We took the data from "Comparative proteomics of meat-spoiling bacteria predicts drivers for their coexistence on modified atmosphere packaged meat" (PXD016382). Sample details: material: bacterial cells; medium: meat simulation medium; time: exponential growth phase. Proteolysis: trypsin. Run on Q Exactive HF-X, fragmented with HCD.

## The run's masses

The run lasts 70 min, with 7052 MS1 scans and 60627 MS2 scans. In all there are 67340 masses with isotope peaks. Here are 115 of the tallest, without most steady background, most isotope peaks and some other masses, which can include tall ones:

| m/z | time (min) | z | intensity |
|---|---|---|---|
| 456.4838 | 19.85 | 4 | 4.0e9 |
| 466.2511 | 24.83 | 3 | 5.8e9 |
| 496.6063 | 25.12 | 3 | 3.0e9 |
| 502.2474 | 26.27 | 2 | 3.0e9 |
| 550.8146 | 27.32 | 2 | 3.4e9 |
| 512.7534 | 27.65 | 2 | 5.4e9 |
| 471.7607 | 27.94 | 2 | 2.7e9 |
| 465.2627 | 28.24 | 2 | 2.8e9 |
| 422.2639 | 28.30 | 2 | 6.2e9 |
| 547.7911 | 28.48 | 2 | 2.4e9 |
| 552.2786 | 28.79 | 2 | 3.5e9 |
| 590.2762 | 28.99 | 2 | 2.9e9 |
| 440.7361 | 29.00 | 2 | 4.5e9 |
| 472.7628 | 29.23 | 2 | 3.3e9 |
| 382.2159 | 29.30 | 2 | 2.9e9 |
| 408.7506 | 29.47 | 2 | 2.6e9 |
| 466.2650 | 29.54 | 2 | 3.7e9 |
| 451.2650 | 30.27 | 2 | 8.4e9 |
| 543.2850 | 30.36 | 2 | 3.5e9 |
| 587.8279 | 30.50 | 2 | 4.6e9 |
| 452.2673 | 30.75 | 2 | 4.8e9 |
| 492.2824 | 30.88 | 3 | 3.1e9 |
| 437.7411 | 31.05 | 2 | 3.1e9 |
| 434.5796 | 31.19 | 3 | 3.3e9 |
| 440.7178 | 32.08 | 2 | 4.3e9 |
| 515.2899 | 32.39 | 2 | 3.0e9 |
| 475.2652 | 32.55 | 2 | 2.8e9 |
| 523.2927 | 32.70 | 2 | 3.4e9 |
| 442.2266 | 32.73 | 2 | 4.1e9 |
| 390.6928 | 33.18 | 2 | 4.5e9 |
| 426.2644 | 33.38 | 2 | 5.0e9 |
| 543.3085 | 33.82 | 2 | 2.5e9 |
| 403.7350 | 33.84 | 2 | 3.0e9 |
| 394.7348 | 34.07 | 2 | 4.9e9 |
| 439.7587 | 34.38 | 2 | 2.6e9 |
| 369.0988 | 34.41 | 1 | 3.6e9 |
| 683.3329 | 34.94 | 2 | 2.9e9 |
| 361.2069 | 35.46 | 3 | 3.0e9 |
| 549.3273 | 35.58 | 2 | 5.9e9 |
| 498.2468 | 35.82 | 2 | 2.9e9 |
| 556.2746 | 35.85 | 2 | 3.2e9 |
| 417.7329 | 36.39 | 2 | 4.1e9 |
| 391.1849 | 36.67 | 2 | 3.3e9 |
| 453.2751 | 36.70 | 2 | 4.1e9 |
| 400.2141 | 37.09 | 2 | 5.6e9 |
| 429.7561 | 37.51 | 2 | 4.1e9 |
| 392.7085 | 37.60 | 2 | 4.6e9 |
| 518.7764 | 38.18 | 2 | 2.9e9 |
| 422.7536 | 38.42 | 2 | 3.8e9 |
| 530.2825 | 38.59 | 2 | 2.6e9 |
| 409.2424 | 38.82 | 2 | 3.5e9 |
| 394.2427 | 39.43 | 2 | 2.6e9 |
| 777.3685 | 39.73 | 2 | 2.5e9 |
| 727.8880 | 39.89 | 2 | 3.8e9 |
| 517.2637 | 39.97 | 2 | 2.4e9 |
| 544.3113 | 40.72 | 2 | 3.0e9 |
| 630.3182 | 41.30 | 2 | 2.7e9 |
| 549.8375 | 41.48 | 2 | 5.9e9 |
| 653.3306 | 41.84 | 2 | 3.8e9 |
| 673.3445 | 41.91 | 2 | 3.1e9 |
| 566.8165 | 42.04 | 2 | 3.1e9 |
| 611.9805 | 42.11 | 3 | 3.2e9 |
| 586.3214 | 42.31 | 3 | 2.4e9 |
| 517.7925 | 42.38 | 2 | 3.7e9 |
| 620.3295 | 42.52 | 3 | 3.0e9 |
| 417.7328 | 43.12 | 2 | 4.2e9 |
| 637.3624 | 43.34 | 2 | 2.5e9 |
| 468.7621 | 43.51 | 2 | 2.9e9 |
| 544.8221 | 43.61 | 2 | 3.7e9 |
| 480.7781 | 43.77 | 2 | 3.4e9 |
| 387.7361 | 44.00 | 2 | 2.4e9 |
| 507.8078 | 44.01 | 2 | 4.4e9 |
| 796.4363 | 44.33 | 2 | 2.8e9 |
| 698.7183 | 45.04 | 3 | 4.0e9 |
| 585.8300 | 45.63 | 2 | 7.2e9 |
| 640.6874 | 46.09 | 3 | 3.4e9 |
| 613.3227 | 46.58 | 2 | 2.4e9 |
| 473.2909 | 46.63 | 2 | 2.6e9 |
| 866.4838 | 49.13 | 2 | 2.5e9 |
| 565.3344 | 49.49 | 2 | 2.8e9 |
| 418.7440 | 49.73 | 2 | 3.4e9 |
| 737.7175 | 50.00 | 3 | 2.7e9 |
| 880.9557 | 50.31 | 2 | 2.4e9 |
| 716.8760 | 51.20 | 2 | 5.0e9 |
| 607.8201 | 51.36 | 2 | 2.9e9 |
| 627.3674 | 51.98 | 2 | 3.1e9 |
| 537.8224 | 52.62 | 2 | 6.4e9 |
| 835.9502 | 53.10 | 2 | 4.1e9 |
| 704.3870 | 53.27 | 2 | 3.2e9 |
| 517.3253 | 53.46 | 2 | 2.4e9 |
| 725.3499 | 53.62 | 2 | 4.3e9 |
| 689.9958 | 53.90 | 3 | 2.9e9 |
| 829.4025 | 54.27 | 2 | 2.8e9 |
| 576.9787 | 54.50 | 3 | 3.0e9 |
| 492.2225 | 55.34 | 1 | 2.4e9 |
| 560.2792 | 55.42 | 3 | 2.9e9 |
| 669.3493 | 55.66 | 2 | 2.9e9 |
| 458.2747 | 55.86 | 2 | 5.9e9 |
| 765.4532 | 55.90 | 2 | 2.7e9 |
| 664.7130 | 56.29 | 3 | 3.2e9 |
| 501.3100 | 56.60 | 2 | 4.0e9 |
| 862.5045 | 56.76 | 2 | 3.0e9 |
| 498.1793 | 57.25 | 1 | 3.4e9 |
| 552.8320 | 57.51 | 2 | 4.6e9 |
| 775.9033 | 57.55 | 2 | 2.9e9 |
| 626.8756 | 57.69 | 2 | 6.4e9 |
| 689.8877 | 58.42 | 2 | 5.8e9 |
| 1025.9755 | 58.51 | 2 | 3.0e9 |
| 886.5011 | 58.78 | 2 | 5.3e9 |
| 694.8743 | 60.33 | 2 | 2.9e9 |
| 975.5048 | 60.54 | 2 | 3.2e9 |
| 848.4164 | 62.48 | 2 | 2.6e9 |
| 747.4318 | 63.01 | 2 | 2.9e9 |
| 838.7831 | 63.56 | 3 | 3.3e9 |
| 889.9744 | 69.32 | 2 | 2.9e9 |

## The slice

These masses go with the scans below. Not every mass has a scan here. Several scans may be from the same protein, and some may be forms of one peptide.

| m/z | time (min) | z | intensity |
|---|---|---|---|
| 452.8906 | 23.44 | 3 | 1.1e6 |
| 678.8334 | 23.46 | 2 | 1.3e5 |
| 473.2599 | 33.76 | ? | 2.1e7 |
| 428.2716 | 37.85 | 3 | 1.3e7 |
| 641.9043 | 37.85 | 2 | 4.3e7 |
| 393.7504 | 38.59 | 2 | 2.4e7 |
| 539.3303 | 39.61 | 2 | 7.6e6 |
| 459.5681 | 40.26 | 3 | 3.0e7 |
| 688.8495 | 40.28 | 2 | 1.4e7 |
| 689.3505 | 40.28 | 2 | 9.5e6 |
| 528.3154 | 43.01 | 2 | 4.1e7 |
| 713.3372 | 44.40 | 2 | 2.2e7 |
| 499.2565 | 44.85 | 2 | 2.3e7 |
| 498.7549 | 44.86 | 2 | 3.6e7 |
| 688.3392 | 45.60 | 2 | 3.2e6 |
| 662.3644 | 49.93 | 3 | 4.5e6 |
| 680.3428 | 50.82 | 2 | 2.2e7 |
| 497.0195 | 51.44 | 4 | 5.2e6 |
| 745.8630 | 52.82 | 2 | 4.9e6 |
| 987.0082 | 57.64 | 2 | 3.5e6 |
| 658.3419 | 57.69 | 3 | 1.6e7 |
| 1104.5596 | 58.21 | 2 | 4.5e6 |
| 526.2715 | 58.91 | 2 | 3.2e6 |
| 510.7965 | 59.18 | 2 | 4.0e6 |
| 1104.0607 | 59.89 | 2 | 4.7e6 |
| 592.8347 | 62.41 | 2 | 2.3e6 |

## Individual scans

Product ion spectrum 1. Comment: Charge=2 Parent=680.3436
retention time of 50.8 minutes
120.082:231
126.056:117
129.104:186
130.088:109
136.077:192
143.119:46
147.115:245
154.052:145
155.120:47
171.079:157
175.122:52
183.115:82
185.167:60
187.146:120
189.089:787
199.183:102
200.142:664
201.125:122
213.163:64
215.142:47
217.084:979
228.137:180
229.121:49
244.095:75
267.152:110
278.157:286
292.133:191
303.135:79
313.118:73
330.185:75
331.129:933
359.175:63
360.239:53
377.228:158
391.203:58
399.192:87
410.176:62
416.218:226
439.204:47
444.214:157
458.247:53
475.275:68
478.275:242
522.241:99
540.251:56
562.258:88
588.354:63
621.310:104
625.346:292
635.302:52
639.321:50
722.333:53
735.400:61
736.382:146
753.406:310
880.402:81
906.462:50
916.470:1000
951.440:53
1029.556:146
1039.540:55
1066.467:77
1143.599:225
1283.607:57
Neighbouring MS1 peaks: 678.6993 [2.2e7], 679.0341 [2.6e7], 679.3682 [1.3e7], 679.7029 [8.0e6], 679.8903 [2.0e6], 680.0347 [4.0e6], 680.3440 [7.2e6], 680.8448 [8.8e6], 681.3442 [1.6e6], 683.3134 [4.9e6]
Fragment matches: y1+ +K at 147.115 | y2+ +M at 278.157 | y3+ +V at 377.228 | y4+ +T at 478.275 | y5+ +F at 625.346 | y6+ +Q at 753.406 | y7+ +Y at 916.470 | y8+ +I at 1029.556 | y9+ +N at 1143.599 | b2+ +SE at 217.084 | b3+ +N at 331.129 | b4+ +I at 444.214 | y1-H2O+ at 129.104 | y1-NH3+ at 130.088 | y6-H2O+ at 735.400 | y6-NH3+ at 736.382 | b3-H2O+ at 313.118 | a2+ at 189.089 | a3+ at 303.135 | a4+ at 416.218 | int(TV-H2O) at 183.115 | int(NI-CO) at 200.142 | int(TV) at 201.125 | int(NI) at 228.137 | int(EN) at 244.095 | int(YQ) at 292.133 | int(NIY) at 391.203 | int(YQF) at 439.204 | int(YQFT) at 540.251 | F immonium at 120.082 | Y immonium at 136.077
Proposed peptide: SENIYQFTVMK
Est. probability: 99%

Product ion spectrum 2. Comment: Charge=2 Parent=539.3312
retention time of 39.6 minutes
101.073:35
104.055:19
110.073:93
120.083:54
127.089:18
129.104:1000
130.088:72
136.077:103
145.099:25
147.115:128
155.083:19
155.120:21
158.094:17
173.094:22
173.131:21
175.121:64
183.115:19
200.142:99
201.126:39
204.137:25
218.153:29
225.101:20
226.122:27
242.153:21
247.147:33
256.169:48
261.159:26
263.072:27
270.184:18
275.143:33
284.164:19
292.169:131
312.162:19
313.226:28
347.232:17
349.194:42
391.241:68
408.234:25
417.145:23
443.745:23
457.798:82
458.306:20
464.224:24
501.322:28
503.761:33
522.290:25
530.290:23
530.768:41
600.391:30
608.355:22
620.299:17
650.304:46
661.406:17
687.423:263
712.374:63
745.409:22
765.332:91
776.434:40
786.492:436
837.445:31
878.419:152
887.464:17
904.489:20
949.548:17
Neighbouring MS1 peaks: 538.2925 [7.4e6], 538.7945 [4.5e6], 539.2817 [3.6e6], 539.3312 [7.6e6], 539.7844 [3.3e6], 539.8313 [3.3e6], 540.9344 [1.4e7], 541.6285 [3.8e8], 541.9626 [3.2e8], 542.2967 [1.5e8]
Fragment matches: y1+ +R at 175.121 | y4+ +NLV at 501.322 | y5+ +V at 600.391 | y6+ +S at 687.423 | y7+ +V at 786.492 | y8++ +K at 457.798 | b2+ +YK at 292.169 | b3+ +V at 391.241 | y1-NH3+ at 158.094 | b2-NH3+ at 275.143 | Y immonium at 136.077
Proposed peptide: YKVSVNLVR
Est. probability: 99%
Looks chimeric with: AKIDWDMAK, charge 2, m/z 539.28; its peaks: y1+ at 147.115 | b2+ at 200.142 | y2+ at 218.153 | b3+ at 313.226 | y3+ at 349.194 | y4+ at 464.224 | y5+ at 650.304 | y6+ at 765.332 | y7+ at 878.419

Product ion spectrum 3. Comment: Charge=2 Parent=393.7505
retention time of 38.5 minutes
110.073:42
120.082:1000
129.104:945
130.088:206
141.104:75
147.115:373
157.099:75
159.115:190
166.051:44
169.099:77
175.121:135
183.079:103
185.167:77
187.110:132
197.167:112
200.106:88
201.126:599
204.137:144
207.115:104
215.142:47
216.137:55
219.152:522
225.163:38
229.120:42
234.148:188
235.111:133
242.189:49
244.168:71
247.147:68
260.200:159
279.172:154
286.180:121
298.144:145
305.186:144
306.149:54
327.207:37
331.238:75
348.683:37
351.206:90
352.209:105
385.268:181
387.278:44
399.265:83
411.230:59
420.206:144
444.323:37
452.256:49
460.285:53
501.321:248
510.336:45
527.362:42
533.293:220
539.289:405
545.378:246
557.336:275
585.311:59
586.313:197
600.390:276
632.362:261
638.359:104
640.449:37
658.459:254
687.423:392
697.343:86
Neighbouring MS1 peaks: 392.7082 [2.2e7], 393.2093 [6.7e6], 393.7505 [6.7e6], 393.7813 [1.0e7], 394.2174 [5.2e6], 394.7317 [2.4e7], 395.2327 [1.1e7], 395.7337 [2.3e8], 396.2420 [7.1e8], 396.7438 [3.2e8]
Against scan 2, this peptide measures about 291.16 Da lighter. Shared peaks include scan 2's y1+, y4+, y5+ and y6+.
Fragment matches: y1+ +R at 175.121 | y3+ +LV at 387.278 | y4+ +N at 501.321 | y5+ +V at 600.390 | y6+ +S at 687.423 | b2+ +VS at 187.110 | b3+ +V at 286.180 | b2-H2O+ at 169.099 | a2+ at 159.115
Proposed peptide: VSVNLVR
Est. probability: 98%
Looks chimeric with: FVSFASK, charge 2, m/z 393.22; its peaks: y1+ at 147.115 | y2+ at 234.148 | b2+ at 247.147 | y3+ at 305.186 | y4+ at 452.256 | y5+ at 539.289 | y6+ at 638.359

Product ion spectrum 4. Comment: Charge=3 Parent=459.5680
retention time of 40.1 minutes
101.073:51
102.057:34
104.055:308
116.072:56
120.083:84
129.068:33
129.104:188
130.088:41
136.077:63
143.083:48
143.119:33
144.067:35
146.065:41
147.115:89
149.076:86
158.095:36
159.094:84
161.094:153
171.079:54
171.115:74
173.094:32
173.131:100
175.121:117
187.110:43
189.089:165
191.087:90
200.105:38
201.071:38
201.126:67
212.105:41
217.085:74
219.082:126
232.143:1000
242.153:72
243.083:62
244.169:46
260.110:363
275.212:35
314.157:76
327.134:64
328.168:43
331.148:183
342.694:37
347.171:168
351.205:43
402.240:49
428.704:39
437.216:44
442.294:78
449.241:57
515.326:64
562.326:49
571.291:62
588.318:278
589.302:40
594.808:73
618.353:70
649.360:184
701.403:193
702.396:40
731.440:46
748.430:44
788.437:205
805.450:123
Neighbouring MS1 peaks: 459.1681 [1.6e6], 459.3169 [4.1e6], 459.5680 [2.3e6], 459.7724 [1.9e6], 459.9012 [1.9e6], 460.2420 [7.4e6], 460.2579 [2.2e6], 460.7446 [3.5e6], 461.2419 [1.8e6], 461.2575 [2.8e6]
Fragment matches: y1+ +K at 147.115 | y2+ +K at 275.212 | y5+ +DDI at 618.353 | y6+ +I at 731.440 | y10++ at 594.808 | b2+ +TS at 189.089 | y1-H2O+ at 129.104 | y1-NH3+ at 130.088 | b2-H2O+ at 171.079 | a2+ at 161.094 | M immonium at 104.055
Proposed peptide: TSPNDMIDDIKK
Est. probability: 90%

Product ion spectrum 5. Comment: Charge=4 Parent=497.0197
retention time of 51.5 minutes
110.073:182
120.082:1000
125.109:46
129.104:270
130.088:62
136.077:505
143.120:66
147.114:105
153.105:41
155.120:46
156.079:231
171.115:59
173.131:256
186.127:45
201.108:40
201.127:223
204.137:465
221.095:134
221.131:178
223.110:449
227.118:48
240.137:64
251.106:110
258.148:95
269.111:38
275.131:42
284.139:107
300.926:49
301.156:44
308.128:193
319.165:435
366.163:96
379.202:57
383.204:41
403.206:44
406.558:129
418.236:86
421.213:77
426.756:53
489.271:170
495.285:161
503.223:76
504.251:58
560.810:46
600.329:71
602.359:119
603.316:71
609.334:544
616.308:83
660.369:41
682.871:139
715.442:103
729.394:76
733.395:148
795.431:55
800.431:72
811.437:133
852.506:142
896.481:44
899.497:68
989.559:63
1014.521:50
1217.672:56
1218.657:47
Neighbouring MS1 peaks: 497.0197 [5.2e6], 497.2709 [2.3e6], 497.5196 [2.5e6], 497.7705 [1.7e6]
Fragment matches: y1+ +K at 147.114 | y2+ +G at 204.137 | y3+ +N[+0.9840] at 319.165 | y4+ +V at 418.236 | y5+ +A at 489.271 | y6+ +I at 602.359 | y7+ +L at 715.442 | y8+ +H at 852.506 | y8++ at 426.756 | y9+ +H at 989.559 | y9++ at 495.285 | y10++ +M at 560.810 | y11+ +P at 1217.672 | y11++ at 609.334 | y11+++ at 406.558 | y12++ +F at 682.871 | y13++ +T at 733.395 | y15++ +GV at 811.437 | b2+ +LS at 201.127 | b4+ +YG at 421.213 | y1-H2O+ at 129.104 | y1-NH3+ at 130.088 | y2-H2O+ at 186.127 | y3-H2O+ at 301.156 | y4-NH3++ at 201.108 | b4-H2O+ at 403.206 | b6-H2O+ at 603.316 | a2+ at 173.131 | int(AV-CO) at 143.120 | int(AV) at 171.115 | int(YG) at 221.095 | int(SY-CO) at 223.110 | int(GVT-H2O) at 240.137 | int(SY) at 251.106 | int(GVT) at 258.148 | int(MH) at 269.111 | int(SYG) at 308.128 | int(PMH) at 366.163 | int(PMHH) at 503.223 | int(PMHHL) at 616.308 | int(PMHHLI) at 729.394 | H immonium at 110.073 | F immonium at 120.082 | Y immonium at 136.077
Proposed peptide: LSYGVTFPMHHLIAVN[+0.9840]GK
Est. probability: 99%

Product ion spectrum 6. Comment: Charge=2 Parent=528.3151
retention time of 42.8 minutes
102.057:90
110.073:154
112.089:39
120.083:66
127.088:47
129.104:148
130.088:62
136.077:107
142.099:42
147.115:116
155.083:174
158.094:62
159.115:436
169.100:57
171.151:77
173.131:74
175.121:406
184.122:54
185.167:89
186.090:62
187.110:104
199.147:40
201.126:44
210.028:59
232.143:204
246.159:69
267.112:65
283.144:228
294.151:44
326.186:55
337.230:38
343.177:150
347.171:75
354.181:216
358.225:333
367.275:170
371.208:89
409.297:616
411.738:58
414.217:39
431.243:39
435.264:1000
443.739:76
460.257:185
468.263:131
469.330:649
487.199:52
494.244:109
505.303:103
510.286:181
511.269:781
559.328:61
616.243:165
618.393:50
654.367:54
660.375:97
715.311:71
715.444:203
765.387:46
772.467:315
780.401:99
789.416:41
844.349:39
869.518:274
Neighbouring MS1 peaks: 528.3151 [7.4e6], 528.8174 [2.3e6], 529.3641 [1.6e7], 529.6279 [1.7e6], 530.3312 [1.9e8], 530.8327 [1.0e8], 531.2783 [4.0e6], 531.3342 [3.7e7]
Fragment matches: y1+ +K at 147.115 | y5+ at 505.303 | y6+ +L at 618.393 | y7+ +P at 715.444 | y7++ at 358.225 | y8+ +G at 772.467 | y9+ +P at 869.518 | y9++ at 435.264 | b2+ +SV at 187.110 | y1-H2O+ at 129.104 | y1-NH3+ at 130.088 | b2-H2O+ at 169.100 | a2+ at 159.115
Proposed peptide: SVPGPLGSTIK
Est. probability: 99%

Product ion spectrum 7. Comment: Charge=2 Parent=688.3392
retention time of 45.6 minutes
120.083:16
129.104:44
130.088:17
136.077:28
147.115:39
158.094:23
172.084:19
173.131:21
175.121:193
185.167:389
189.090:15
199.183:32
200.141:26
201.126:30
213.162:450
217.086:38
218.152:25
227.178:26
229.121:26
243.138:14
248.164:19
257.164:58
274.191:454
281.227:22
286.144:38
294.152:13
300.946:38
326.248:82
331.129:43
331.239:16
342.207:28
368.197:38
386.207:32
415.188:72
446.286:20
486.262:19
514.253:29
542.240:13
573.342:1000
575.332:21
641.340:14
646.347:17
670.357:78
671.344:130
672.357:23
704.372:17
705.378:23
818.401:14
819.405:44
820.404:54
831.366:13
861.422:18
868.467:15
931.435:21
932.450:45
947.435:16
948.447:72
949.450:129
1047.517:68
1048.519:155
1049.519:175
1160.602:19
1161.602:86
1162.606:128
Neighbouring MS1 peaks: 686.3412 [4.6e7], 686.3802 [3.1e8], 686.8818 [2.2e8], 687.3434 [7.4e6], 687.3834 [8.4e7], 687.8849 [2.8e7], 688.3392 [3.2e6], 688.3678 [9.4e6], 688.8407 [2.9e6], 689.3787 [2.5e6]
Relative to scan 1, this peptide measures about 15.99 Da heavier. Shared peaks include scan 1's b2+, b3+ and y1+. Shifted by that mass: that scan's y2+ to 294.152, y5+ to 641.340.
Fragment matches: y1+ +K at 147.115 | y2+ +M[+15.9949] at 294.152 | y5+ +FTV at 641.340 | b2+ +SE at 217.086 | b3+ +N at 331.129 | y1-H2O+ at 129.104 | y1-NH3+ at 130.088 | y7-CH4SO+ at 868.467 | a2+ at 189.090 | F immonium at 120.083 | Y immonium at 136.077
Proposed peptide: SENIYQFTVM[+15.9949]K
Est. probability: 90%

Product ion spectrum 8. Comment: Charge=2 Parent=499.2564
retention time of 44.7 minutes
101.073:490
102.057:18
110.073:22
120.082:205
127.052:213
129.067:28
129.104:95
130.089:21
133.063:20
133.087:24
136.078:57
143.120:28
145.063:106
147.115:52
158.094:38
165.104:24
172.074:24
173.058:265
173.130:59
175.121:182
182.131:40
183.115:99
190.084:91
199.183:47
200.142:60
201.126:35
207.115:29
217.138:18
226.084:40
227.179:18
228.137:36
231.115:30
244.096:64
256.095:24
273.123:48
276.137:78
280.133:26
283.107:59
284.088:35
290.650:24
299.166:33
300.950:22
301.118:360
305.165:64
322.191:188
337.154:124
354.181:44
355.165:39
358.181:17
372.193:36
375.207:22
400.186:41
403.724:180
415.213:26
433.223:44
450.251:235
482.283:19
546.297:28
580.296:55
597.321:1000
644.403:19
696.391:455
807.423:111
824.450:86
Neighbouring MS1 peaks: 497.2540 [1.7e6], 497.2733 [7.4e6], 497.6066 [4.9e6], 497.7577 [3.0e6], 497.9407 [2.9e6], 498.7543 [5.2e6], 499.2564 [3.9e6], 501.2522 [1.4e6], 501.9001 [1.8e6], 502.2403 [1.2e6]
Fragment matches: y1+ +R at 175.121 | y2+ +F at 322.191 | y3+ +Q at 450.251 | y4+ +F at 597.321 | y4++ at 299.166 | y5+ +V at 696.391 | y6+ +Q at 824.450 | b2+ +GD at 173.058 | b3+ +Q at 301.118 | b4+ +V at 400.186 | y1-NH3+ at 158.094 | y2-NH3+ at 305.165 | y3-NH3+ at 433.223 | y4-NH3+ at 580.296 | y4-NH3++ at 290.650 | y6-NH3+ at 807.423 | b3-H2O+ at 283.107 | b3-NH3+ at 284.088 | a2+ at 145.063 | a3+ at 273.123 | a4+ at 372.193 | int(QV-CO) at 200.142 | int(QV) at 228.137 | int(DQ) at 244.096 | int(FQ) at 276.137 | int(QVF) at 375.207 | Q immonium at 101.073 | F immonium at 120.082
Proposed peptide: GDQVFQFR selected as M+1
Est. probability: 99%

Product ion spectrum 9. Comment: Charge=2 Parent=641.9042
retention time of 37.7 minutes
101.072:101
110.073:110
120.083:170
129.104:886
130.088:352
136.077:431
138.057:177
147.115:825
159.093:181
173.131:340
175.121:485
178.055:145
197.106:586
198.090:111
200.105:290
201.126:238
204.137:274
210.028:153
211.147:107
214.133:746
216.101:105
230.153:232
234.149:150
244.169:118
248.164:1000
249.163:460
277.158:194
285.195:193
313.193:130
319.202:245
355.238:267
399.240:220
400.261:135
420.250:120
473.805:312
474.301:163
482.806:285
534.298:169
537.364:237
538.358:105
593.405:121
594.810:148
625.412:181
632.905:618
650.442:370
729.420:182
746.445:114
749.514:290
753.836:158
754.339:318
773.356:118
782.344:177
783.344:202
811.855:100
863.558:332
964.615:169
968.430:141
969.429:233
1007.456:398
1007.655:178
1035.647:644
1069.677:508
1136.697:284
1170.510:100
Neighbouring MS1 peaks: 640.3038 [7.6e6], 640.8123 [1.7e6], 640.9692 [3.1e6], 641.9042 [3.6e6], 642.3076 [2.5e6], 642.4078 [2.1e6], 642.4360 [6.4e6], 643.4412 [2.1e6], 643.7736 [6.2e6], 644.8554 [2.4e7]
Fragment matches: y1+ +K at 147.115 | y2+ +T at 248.164 | y3+ +A at 319.202 | y4+ +T at 420.250 | y5+ +N at 534.298 | y7+ +IV at 746.445 | y10+ +PII at 1069.677 | b2+ +GR at 214.133 | b5+ +PII at 537.364 | b6+ +I at 650.442 | b7+ +V at 749.514 | b8+ +N at 863.558 | b9+ +T at 964.615 | b9++ at 482.806 | b10+ +A at 1035.647 | b11+ +T at 1136.697 | y1-H2O+ at 129.104 | y1-NH3+ at 130.088 | y2-H2O+ at 230.153 | y7-NH3+ at 729.420 | b2-NH3+ at 197.106 | b9-H2O++ at 473.805 | a10+ at 1007.655 | precursor-H2O++ at 632.905 | int(NT-H2O) at 198.090 | int(PI) at 211.147 | int(NT) at 216.101
Proposed peptide: GRPIIIVNTATK
Est. probability: 99%

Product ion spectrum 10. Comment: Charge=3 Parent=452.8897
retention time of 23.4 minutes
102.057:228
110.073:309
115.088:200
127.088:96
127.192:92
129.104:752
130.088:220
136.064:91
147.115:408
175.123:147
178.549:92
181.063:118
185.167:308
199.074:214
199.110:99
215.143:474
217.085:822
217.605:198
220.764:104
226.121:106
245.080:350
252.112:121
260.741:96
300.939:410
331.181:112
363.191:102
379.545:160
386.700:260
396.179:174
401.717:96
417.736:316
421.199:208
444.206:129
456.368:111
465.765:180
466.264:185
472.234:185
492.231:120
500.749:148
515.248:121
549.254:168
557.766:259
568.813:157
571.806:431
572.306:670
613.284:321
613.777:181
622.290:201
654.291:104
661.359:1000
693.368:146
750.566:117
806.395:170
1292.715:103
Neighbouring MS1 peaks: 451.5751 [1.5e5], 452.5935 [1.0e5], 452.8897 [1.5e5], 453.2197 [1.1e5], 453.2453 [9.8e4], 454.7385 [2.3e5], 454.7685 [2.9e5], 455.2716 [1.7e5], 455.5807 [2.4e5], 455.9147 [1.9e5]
Fragment matches: y1+ +K at 147.115 | y3+ +SE at 363.191 | y4+ +E at 492.231 | y7+ +NSI at 806.395 | y8++ +H at 472.234 | y9++ +G at 500.749 | y10++ +N at 557.766 | y11++ +E at 622.290 | y1-H2O+ at 129.104 | y1-NH3+ at 130.088 | y10-NH3++ at 549.254 | y11-H2O++ at 613.284 | y11-NH3++ at 613.777 | a2+ at 215.143 | E immonium at 102.057 | H immonium at 110.073
Proposed peptide: LENGHNSIESEK
Est. probability: 99%

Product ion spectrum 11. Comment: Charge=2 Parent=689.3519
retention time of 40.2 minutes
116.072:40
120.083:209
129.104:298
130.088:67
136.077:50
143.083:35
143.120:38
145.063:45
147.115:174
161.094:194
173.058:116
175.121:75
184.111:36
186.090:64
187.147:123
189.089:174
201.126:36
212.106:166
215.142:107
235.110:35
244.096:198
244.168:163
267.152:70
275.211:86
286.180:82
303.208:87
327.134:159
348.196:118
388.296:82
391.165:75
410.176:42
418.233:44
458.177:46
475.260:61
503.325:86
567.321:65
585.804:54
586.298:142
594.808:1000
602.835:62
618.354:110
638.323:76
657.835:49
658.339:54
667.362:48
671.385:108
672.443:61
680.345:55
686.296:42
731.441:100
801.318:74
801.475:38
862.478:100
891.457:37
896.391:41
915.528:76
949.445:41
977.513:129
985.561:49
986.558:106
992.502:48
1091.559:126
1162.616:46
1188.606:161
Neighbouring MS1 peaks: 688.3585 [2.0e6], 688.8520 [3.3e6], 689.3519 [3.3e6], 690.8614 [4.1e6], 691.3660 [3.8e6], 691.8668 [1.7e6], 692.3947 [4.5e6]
Fragment matches: y1+ +K at 147.115 | y2+ +K at 275.211 | y3+ +I at 388.296 | y4+ +D at 503.325 | y5+ +D at 618.354 | y6+ +I at 731.441 | y7+ +M at 862.478 | y8+ +D at 977.513 | y9+ +N at 1091.559 | y10+ +P at 1188.606 | y10++ at 594.808 | y11++ +S at 638.323 | b2+ +TS at 189.089 | y1-H2O+ at 129.104 | y1-NH3+ at 130.088 | y10-H2O++ at 585.804 | y10-NH3++ at 586.298 | a2+ at 161.094 | int(PN-CO) at 184.111 | int(PN) at 212.106 | int(PND) at 327.134 | int(PNDM) at 458.177
Proposed peptide: TSPNDMIDDIKK selected as M+1
Est. probability: 99%

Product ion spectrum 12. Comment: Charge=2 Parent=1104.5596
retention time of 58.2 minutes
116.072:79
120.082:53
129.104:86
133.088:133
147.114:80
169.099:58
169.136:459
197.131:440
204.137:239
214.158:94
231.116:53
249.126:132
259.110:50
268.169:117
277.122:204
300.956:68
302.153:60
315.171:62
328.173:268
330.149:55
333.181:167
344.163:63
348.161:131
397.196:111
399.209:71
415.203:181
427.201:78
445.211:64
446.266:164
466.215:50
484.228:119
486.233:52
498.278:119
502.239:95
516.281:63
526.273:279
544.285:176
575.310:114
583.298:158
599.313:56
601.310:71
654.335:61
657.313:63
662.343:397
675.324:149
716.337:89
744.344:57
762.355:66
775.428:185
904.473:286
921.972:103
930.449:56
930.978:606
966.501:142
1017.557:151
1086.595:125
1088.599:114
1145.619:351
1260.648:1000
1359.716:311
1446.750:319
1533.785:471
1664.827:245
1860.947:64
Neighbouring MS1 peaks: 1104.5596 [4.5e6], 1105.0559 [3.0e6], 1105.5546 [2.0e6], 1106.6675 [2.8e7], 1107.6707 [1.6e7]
Fragment matches: y1+ +K at 147.114 | y2+ +G at 204.137 | y3+ +E at 333.181 | y4+ +L at 446.266 | y5+ +E at 575.310 | y16+ at 1664.827 | y18+ +PV at 1860.947 | y18++ at 930.978 | y19++ +A at 966.501 | b2+ +EF at 277.122 | b3+ +A at 348.161 | b4+ +P at 445.211 | b5+ +V at 544.285 | y1-H2O+ at 129.104 | y3-H2O+ at 315.171 | y18-H2O++ at 921.972 | b2-H2O+ at 259.110 | b3-H2O+ at 330.149 | b4-H2O+ at 427.201 | b5-H2O+ at 526.273 | a2+ at 249.126 | int(APV) at 268.169 | int(APVM[+15.9949]) at 415.203 | F immonium at 120.082
Proposed peptide: EFAPVM[+15.9949]SSVN[+0.9840]GAIEIAELEGK
Est. probability: 75%

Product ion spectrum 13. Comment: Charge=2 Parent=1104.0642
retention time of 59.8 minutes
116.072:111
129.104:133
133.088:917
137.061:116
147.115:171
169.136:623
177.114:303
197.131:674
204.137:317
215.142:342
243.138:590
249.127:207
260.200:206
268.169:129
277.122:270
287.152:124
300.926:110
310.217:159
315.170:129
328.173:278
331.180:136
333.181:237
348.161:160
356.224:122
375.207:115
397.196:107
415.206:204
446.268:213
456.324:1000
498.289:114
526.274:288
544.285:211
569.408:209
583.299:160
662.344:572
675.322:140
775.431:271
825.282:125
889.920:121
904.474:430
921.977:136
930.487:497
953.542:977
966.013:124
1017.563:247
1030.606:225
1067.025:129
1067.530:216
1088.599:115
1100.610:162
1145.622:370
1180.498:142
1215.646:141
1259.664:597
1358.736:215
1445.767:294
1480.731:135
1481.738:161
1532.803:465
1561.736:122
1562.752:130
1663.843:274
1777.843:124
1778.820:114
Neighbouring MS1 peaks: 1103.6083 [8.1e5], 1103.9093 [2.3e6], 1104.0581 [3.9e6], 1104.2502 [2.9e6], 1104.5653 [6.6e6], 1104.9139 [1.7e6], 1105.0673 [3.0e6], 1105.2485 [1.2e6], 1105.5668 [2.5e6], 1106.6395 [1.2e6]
Fragment matches: y1+ +K at 147.115 | y2+ +G at 204.137 | y3+ +E at 333.181 | y4+ +L at 446.268 | y16+ at 1663.843 | y18++ +PV at 930.487 | y19++ +A at 966.013 | b2+ +EF at 277.122 | b3+ +A at 348.161 | b5+ +PV at 544.285 | y1-H2O+ at 129.104 | y3-H2O+ at 315.170 | y18-NH3++ at 921.977 | b5-H2O+ at 526.274 | a2+ at 249.127
Proposed peptide: EFAPVM[+15.9949]SSVNGAIEIAELEGK
Est. probability: 90%

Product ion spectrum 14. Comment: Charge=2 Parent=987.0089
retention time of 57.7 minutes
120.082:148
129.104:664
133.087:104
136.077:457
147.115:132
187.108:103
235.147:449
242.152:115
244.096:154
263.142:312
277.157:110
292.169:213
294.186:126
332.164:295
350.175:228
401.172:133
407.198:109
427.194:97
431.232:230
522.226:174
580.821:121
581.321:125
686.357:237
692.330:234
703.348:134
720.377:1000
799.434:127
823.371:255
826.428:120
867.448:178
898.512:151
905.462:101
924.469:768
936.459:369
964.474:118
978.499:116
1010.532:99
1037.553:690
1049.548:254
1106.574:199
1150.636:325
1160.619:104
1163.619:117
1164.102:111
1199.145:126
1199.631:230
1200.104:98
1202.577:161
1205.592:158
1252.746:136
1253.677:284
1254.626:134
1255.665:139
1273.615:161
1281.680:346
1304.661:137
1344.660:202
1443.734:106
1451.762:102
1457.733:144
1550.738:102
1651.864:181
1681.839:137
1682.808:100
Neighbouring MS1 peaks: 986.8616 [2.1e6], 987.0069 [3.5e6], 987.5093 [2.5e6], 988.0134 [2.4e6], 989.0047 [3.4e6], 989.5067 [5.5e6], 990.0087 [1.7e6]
Fragment matches: y1+ +K at 147.115 | y2+ +F at 294.186 | y6+ at 720.377 | y7+ +F at 867.448 | y8+ +G at 924.469 | y9+ +L at 1037.553 | y10+ +I at 1150.636 | y11+ +M at 1281.680 | y15+ at 1681.839 | b2+ +YK at 292.169 | b3+ +D at 407.198 | b4+ +D at 522.226 | b6+ +GL at 692.330 | b7+ +M at 823.371 | b8+ +I at 936.459 | b9+ +L at 1049.548 | b10+ +G at 1106.574 | y1-H2O+ at 129.104 | y2-NH3+ at 277.157 | y6-NH3+ at 703.348 | precursor-NH3++ at 978.499 | int(FPS) at 332.164 | int(DDGL) at 401.172 | F immonium at 120.082 | Y immonium at 136.077
Proposed peptide: YKDDGLMILGFPSNQFK
Est. probability: 99%

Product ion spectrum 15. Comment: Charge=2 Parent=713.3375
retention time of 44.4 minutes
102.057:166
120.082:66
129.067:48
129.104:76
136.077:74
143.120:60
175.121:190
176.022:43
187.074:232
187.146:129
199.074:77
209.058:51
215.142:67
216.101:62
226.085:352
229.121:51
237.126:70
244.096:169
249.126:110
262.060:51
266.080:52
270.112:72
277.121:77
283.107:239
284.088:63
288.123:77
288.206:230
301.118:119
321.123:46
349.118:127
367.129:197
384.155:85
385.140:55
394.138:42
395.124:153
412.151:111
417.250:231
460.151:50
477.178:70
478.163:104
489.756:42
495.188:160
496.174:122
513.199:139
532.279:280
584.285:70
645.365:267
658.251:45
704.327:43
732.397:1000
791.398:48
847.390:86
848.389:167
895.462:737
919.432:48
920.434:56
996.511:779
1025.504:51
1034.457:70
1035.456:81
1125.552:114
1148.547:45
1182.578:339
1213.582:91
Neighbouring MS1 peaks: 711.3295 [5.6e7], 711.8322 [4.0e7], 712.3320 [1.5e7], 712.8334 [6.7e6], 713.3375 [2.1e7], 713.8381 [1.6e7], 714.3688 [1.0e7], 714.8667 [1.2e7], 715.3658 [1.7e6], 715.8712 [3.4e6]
Fragment matches: y1+ +R at 175.121 | y2+ +L at 288.206 | y3+ +E at 417.250 | y4+ +D at 532.279 | y5+ +L at 645.365 | y6+ +S at 732.397 | y7+ +Y at 895.462 | y8+ +T at 996.511 | y9+ +E at 1125.552 | y10+ +G at 1182.578 | b2+ +EN at 244.096 | b3+ +G at 301.118 | y8-H2O++ at 489.756 | b2-H2O+ at 226.085 | b3-H2O+ at 283.107 | b3-NH3+ at 284.088 | b4-H2O+ at 412.151 | b5-H2O+ at 513.199 | a1+ at 102.057 | a2+ at 216.101 | precursor-H2O++ at 704.327 | int(GE) at 187.074 | int(LD) at 229.121 | int(GET-H2O) at 270.112 | int(GET) at 288.123 | Y immonium at 136.077
Proposed peptide: ENGETYSLDELR
Est. probability: 99%

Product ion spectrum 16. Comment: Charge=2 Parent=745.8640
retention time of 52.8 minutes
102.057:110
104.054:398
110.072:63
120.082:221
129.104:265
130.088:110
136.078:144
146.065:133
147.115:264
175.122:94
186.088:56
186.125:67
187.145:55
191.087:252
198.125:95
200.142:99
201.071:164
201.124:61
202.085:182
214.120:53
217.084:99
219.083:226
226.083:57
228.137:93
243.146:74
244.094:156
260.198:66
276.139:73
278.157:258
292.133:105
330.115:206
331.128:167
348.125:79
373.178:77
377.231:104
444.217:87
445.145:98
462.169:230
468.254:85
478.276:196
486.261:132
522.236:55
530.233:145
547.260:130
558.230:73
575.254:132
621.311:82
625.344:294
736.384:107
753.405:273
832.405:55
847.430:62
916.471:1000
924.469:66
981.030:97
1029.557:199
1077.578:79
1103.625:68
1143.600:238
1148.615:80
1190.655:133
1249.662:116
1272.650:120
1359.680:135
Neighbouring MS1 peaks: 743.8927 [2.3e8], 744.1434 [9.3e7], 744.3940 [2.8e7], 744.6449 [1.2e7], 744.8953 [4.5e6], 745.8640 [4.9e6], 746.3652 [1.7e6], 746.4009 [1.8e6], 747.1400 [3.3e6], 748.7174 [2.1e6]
Compared with scan 1, this peptide measures about 131.04 Da heavier. Shared peaks include scan 1's y1+, y2+, y4+, y5+, y6+, y7+, y8+ and y9+. Moved by the same mass: scan 1's b2+ to 348.125 (b3+ here), b3+ to 462.169 (b4+ here), b4+ to 575.254 (b5+ here).
Fragment matches: y1+ +K at 147.115 | y2+ +M at 278.157 | y4+ +TV at 478.276 | y5+ +F at 625.344 | y6+ +Q at 753.405 | y7+ +Y at 916.471 | y8+ +I at 1029.557 | y9+ +N at 1143.600 | y10+ +E at 1272.650 | y11+ +S at 1359.680 | b2+ +MS at 219.083 | b3+ +E at 348.125 | b4+ +N at 462.169 | b5+ +I at 575.254 | y1-H2O+ at 129.104 | y1-NH3+ at 130.088 | y6-NH3+ at 736.384 | b2-H2O+ at 201.071 | b3-H2O+ at 330.115 | b4-NH3+ at 445.145 | b5-NH3+ at 558.230 | a2+ at 191.087 | a5+ at 547.260 | int(NI-CO) at 200.142 | int(TV) at 201.124 | int(SE) at 217.084 | int(EN-H2O) at 226.083 | int(NI) at 228.137 | int(EN) at 244.094 | int(QF) at 276.139 | int(YQ) at 292.133 | int(SEN) at 331.128 | int(SENI) at 444.217 | E immonium at 102.057 | M immonium at 104.054 | F immonium at 120.082 | Y immonium at 136.078
Proposed peptide: MSENIYQFTVMK
Est. probability: 99%

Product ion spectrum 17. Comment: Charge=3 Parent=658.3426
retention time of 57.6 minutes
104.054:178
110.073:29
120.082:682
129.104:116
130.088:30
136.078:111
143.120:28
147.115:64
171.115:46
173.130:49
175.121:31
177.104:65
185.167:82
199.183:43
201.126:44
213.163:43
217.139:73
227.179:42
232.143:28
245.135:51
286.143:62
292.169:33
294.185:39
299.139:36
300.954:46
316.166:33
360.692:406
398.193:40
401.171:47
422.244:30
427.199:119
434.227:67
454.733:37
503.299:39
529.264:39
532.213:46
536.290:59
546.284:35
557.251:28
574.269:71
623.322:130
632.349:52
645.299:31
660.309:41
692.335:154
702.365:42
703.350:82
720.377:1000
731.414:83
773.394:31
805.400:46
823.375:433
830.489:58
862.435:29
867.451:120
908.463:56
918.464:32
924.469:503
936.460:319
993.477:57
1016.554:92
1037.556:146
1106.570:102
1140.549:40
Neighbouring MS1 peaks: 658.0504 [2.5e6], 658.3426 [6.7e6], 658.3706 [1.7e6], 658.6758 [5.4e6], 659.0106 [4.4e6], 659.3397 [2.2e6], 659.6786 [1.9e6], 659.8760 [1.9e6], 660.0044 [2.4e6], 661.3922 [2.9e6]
Same neutral mass as scan 14, at another charge and at about the same time. Recurring here: that scan's b8+, b10+, y1+, y2+, y6+, y7+, y8+ and y9+.
Fragment matches: y1+ +K at 147.115 | y2+ +F at 294.185 | y3+ +Q at 422.244 | y4+ +N at 536.290 | y5+ +S at 623.322 | y6+ +P at 720.377 | y6++ at 360.692 | y7+ +F at 867.451 | y7++ at 434.227 | y8+ +G at 924.469 | y9+ +L at 1037.556 | b2+ +YK at 292.169 | b6+ at 692.335 | b7+ +M at 823.375 | b8+ +I at 936.460 | b10+ +LG at 1106.570 | y1-H2O+ at 129.104 | y1-NH3+ at 130.088 | y6-H2O+ at 702.365 | y6-NH3+ at 703.350 | a8+ at 908.463 | int(GL-CO) at 143.120 | int(GL) at 171.115 | int(IL-CO) at 199.183 | int(LM-CO) at 217.139 | int(IL) at 227.179 | int(LM) at 245.135 | int(DGL) at 286.143 | int(PSN) at 299.139 | int(DDGL) at 401.171 | int(PSNQ) at 427.199 | int(PSNQF) at 574.269 | M immonium at 104.054 | F immonium at 120.082 | Y immonium at 136.078
Proposed peptide: YKDDGLMILGFPSNQFK
Est. probability: 99%

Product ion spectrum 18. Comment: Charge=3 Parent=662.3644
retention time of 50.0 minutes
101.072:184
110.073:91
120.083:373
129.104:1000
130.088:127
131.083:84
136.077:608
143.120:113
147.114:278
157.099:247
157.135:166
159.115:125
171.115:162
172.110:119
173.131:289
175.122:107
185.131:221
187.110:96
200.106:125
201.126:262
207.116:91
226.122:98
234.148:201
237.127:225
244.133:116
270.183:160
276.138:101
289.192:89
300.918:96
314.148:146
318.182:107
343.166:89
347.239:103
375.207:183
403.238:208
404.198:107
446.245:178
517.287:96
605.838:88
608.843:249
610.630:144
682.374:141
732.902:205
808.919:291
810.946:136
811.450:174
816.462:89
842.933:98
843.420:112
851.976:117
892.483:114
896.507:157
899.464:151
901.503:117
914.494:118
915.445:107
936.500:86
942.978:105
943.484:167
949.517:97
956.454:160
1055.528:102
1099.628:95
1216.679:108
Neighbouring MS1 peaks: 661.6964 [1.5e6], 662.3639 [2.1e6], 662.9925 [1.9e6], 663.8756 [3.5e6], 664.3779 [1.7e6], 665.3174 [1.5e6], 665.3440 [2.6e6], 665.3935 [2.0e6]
Fragment matches: y1+ +K at 147.114 | y3+ +NG at 318.182 | y11+ at 1216.679 | y11++ at 608.843 | y12++ +F at 682.374 | y13++ +T at 732.902 | y15++ +GV at 810.946 | y16++ +Y at 892.483 | b2+ +LS at 201.126 | y1-H2O+ at 129.104 | y1-NH3+ at 130.088 | y2-NH3+ at 187.110 | a2+ at 173.131 | H immonium at 110.073 | F immonium at 120.083 | Y immonium at 136.077 | y15++ iso1 at 811.450
Proposed peptide: LSYGVTFPMHHLIAVNGK selected as M+1
Est. probability: 90%

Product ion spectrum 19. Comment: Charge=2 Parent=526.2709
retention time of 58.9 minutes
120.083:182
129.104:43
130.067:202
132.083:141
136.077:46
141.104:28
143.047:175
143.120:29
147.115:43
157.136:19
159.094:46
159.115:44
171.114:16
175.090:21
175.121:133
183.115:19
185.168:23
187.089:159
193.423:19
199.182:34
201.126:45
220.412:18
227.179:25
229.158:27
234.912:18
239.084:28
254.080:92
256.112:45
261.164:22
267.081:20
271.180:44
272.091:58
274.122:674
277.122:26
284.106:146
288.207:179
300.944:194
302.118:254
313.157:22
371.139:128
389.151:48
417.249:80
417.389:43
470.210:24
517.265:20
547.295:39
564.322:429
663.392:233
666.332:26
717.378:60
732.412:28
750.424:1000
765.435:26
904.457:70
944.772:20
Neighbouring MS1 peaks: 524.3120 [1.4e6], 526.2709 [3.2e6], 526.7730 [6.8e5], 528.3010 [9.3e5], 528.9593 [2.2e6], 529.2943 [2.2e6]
Fragment matches: y1+ +R at 175.121 | y2+ +L at 288.207 | y3+ +E at 417.249 | y4+ +F at 564.322 | y5+ +V at 663.392 | y6+ +S at 750.424 | b2+ +DW at 302.118 | b3+ +S at 389.151 | y2-NH3+ at 271.180 | y4-NH3+ at 547.295 | y6-H2O+ at 732.412 | b2-H2O+ at 284.106 | b3-H2O+ at 371.139 | b4-H2O+ at 470.210 | a2+ at 274.122 | precursor-H2O++ at 517.265 | int(FE) at 277.122 | F immonium at 120.083 | W immonium at 159.094
Proposed peptide: DWSVFELR
Est. probability: 99%

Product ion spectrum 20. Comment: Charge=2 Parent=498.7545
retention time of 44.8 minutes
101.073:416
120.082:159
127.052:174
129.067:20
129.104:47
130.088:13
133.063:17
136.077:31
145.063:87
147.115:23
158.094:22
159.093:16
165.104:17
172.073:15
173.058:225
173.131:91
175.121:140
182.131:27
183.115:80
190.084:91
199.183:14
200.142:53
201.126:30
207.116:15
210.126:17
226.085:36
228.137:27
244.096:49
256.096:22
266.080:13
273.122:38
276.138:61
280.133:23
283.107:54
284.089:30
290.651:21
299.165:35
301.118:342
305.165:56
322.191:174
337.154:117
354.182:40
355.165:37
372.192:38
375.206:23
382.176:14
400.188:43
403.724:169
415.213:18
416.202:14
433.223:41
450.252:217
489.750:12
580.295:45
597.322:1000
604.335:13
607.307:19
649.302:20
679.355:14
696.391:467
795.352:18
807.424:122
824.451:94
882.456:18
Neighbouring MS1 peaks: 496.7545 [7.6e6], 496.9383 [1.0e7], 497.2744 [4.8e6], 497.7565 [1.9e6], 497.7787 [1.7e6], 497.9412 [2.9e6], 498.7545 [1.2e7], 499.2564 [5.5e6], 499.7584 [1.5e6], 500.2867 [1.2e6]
Fragment matches: y1+ +R at 175.121 | y2+ +F at 322.191 | y3+ +Q at 450.252 | y4+ +F at 597.322 | y4++ at 299.165 | y5+ +V at 696.391 | y6+ +Q at 824.451 | b2+ +GD at 173.058 | b3+ +Q at 301.118 | b4+ +V at 400.188 | y1-NH3+ at 158.094 | y2-NH3+ at 305.165 | y3-NH3+ at 433.223 | y4-NH3+ at 580.295 | y4-NH3++ at 290.651 | y6-NH3+ at 807.424 | b3-H2O+ at 283.107 | b3-NH3+ at 284.089 | b4-H2O+ at 382.176 | a2+ at 145.063 | a3+ at 273.122 | a4+ at 372.192 | precursor-H2O++ at 489.750 | int(QV-CO) at 200.142 | int(QV) at 228.137 | int(DQ) at 244.096 | int(FQ) at 276.138 | int(QVF) at 375.206 | Q immonium at 101.073 | F immonium at 120.082
Proposed peptide: GDQVFQFR
Est. probability: 99%

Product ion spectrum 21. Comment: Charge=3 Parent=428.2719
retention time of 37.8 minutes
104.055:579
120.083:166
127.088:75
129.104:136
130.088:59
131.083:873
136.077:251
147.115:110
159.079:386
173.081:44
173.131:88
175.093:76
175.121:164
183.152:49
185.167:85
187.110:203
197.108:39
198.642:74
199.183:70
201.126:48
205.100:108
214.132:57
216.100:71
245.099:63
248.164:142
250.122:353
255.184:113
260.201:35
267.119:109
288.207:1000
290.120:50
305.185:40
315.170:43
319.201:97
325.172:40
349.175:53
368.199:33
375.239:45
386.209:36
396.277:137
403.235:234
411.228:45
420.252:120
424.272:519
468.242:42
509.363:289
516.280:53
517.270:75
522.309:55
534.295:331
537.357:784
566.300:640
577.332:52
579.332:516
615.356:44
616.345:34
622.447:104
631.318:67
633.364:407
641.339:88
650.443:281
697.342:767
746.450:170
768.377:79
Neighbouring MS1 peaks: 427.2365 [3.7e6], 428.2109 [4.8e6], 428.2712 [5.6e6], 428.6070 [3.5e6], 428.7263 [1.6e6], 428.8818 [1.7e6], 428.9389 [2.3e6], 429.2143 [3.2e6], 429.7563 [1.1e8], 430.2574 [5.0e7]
The same neutral mass as scan 9, in a different charge state and at about the same time. The peaks in common include scan 9's b5+, b6+, y1+, y2+, y3+, y4+, y5+ and y7+.
Fragment matches: y1+ +K at 147.115 | y2+ +T at 248.164 | y3+ +A at 319.201 | y4+ +T at 420.252 | y5+ +N at 534.295 | y6+ +V at 633.364 | y7+ +I at 746.450 | b2+ +GR at 214.132 | b4+ +PI at 424.272 | b5+ +I at 537.357 | b6+ +I at 650.443 | y1-H2O+ at 129.104 | y1-NH3+ at 130.088 | y5-H2O+ at 516.280 | y5-NH3+ at 517.270 | y6-H2O+ at 615.356 | b2-NH3+ at 197.108 | a4+ at 396.277 | a5+ at 509.363 | a6+ at 622.447 | int(VNT) at 315.170 | int(VNTA) at 386.209
Proposed peptide: GRPIIIVNTATK
Est. probability: 99%
Looks chimeric with: SAMYDLR, charge 2, m/z 428.21; its peaks: b2+ at 159.079 | y1+ at 175.121 | y2+ at 288.207 | b3+ at 290.120 | y3+ at 403.235 | y4+ at 566.300 | y5+ at 697.342 | y6+ at 768.377

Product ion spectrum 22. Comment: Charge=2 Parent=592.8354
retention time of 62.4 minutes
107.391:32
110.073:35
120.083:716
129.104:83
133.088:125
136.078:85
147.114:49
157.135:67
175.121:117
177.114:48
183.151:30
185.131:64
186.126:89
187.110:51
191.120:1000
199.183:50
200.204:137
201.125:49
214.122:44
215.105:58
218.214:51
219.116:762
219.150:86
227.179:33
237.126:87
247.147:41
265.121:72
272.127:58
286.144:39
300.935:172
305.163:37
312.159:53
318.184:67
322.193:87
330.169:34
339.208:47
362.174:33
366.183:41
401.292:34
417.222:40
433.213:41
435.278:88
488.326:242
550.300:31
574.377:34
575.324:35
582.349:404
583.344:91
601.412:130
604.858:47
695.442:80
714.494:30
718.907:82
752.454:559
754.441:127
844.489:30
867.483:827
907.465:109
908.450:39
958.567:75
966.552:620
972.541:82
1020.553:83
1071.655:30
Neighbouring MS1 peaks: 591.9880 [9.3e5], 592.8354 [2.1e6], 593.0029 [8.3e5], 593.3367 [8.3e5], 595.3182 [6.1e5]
Fragment matches: y1+ +R at 175.121 | y2+ +F at 322.193 | y3+ +I at 435.278 | y4+ +F at 582.349 | y6+ +GI at 752.454 | y7+ +D at 867.483 | y8+ +V at 966.552 | b2+ +AF at 219.116 | b3+ +V at 318.184 | b4+ +D at 433.213 | y2-NH3+ at 305.163 | a2+ at 191.120 | int(VD-CO) at 187.110 | int(VD) at 215.105 | int(FV-CO) at 219.150 | int(FV) at 247.147 | int(VDG) at 272.127 | int(DGI) at 286.144 | int(FVD) at 362.174 | F immonium at 120.083
Proposed peptide: AFVDGIFIFR
Est. probability: 99%

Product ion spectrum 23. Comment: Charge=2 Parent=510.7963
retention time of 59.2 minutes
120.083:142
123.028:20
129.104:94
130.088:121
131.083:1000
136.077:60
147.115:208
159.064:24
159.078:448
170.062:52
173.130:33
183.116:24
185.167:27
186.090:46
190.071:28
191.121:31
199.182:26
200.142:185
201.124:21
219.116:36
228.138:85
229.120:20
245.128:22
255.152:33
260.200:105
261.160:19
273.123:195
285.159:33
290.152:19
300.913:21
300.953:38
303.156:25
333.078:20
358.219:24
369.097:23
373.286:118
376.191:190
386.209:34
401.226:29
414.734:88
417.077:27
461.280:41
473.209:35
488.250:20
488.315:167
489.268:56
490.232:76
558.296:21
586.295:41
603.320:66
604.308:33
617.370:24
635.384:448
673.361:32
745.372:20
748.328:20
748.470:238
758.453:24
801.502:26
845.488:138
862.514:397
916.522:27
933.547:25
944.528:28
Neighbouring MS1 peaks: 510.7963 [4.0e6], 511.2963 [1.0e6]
Fragment matches: -
Proposed peptide: no peptide assigned

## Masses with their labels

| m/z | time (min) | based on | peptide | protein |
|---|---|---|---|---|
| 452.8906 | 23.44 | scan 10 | LENGHNSIESEK | Helix-turn-helix transcriptional regulator (A0AB35FZL6) |
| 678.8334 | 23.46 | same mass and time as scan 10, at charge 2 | LENGHNSIESEK | Helix-turn-helix transcriptional regulator (A0AB35FZL6) |
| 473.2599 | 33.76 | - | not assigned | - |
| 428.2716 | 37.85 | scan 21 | GRPIIIVNTATK | Glutathione peroxidase (A0AB35FZM7) |
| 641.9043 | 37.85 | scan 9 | GRPIIIVNTATK | Glutathione peroxidase (A0AB35FZM7) |
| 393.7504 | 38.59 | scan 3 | VSVNLVR | Uncharacterized protein (A0AB35FXC0) |
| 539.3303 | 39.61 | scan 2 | YKVSVNLVR | Uncharacterized protein (A0AB35FXC0) |
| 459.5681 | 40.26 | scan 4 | TSPNDMIDDIKK | Glutathione peroxidase (A0AB35FZM7) |
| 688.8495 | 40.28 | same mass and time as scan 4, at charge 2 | TSPNDMIDDIKK | Glutathione peroxidase (A0AB35FZM7) |
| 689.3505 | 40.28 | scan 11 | TSPNDMIDDIKK selected as M+1 | Glutathione peroxidase (A0AB35FZM7) |
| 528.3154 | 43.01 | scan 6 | SVPGPLGSTIK | Glutathione peroxidase (A0AB35FZM7) |
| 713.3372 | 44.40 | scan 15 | ENGETYSLDELR | Glutathione peroxidase (A0AB35FZM7) |
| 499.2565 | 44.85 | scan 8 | GDQVFQFR selected as M+1 | Uncharacterized protein (A0AB35FXC0) |
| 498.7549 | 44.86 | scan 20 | GDQVFQFR | Uncharacterized protein (A0AB35FXC0) |
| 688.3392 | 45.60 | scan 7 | SENIYQFTVM[+15.9949]K | Glutathione peroxidase (A0AB35FZM7) |
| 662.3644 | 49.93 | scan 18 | LSYGVTFPMHHLIAVNGK selected as M+1 | Glutathione peroxidase (A0AB35FZM7) |
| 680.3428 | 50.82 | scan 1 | SENIYQFTVMK | Glutathione peroxidase (A0AB35FZM7) |
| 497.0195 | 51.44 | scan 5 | LSYGVTFPMHHLIAVN[+0.9840]GK | Glutathione peroxidase (A0AB35FZM7) |
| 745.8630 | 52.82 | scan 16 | MSENIYQFTVMK | Glutathione peroxidase (A0AB35FZM7) |
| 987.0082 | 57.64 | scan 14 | YKDDGLMILGFPSNQFK | Glutathione peroxidase (A0AB35FZM7) |
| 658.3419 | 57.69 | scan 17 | YKDDGLMILGFPSNQFK | Glutathione peroxidase (A0AB35FZM7) |
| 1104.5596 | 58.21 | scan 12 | EFAPVM[+15.9949]SSVN[+0.9840]GAIEIAELEGK (uncertain) | Uncharacterized protein (A0AB35FXC0), if the peptide is right |
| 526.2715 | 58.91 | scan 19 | DWSVFELR | Helix-turn-helix transcriptional regulator (A0AB35FZL6) |
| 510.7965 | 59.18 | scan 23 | not assigned | - |
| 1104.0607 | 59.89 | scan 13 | EFAPVM[+15.9949]SSVNGAIEIAELEGK | Uncharacterized protein (A0AB35FXC0) |
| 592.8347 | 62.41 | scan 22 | AFVDGIFIFR | Helix-turn-helix transcriptional regulator (A0AB35FZL6) |

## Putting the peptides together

- Scans 1, 4, 5, 6, 7, 9, 11, 14, 15, 16, 17, 18 and 21: 8 peptides of Glutathione peroxidase (KII88_05915, A0AB35FZM7). These scans cover residues 1-36, 53-69, 84-101, 113-123 and 145-156 of its 159 residues.
- Scans 2, 3, 8, 13 and 20: 4 peptides of Uncharacterized protein (KII88_01590, A0AB35FXC0). These scans cover residues 34-42, 61-81 and 94-101 of its 116 residues. Scan 12 may belong here too.
- Scans 10, 19 and 22: 3 peptides of Helix-turn-helix transcriptional regulator (KII88_06065, A0AB35FZL6). These scans cover residues 35-46 and 145-162 of its 298 residues.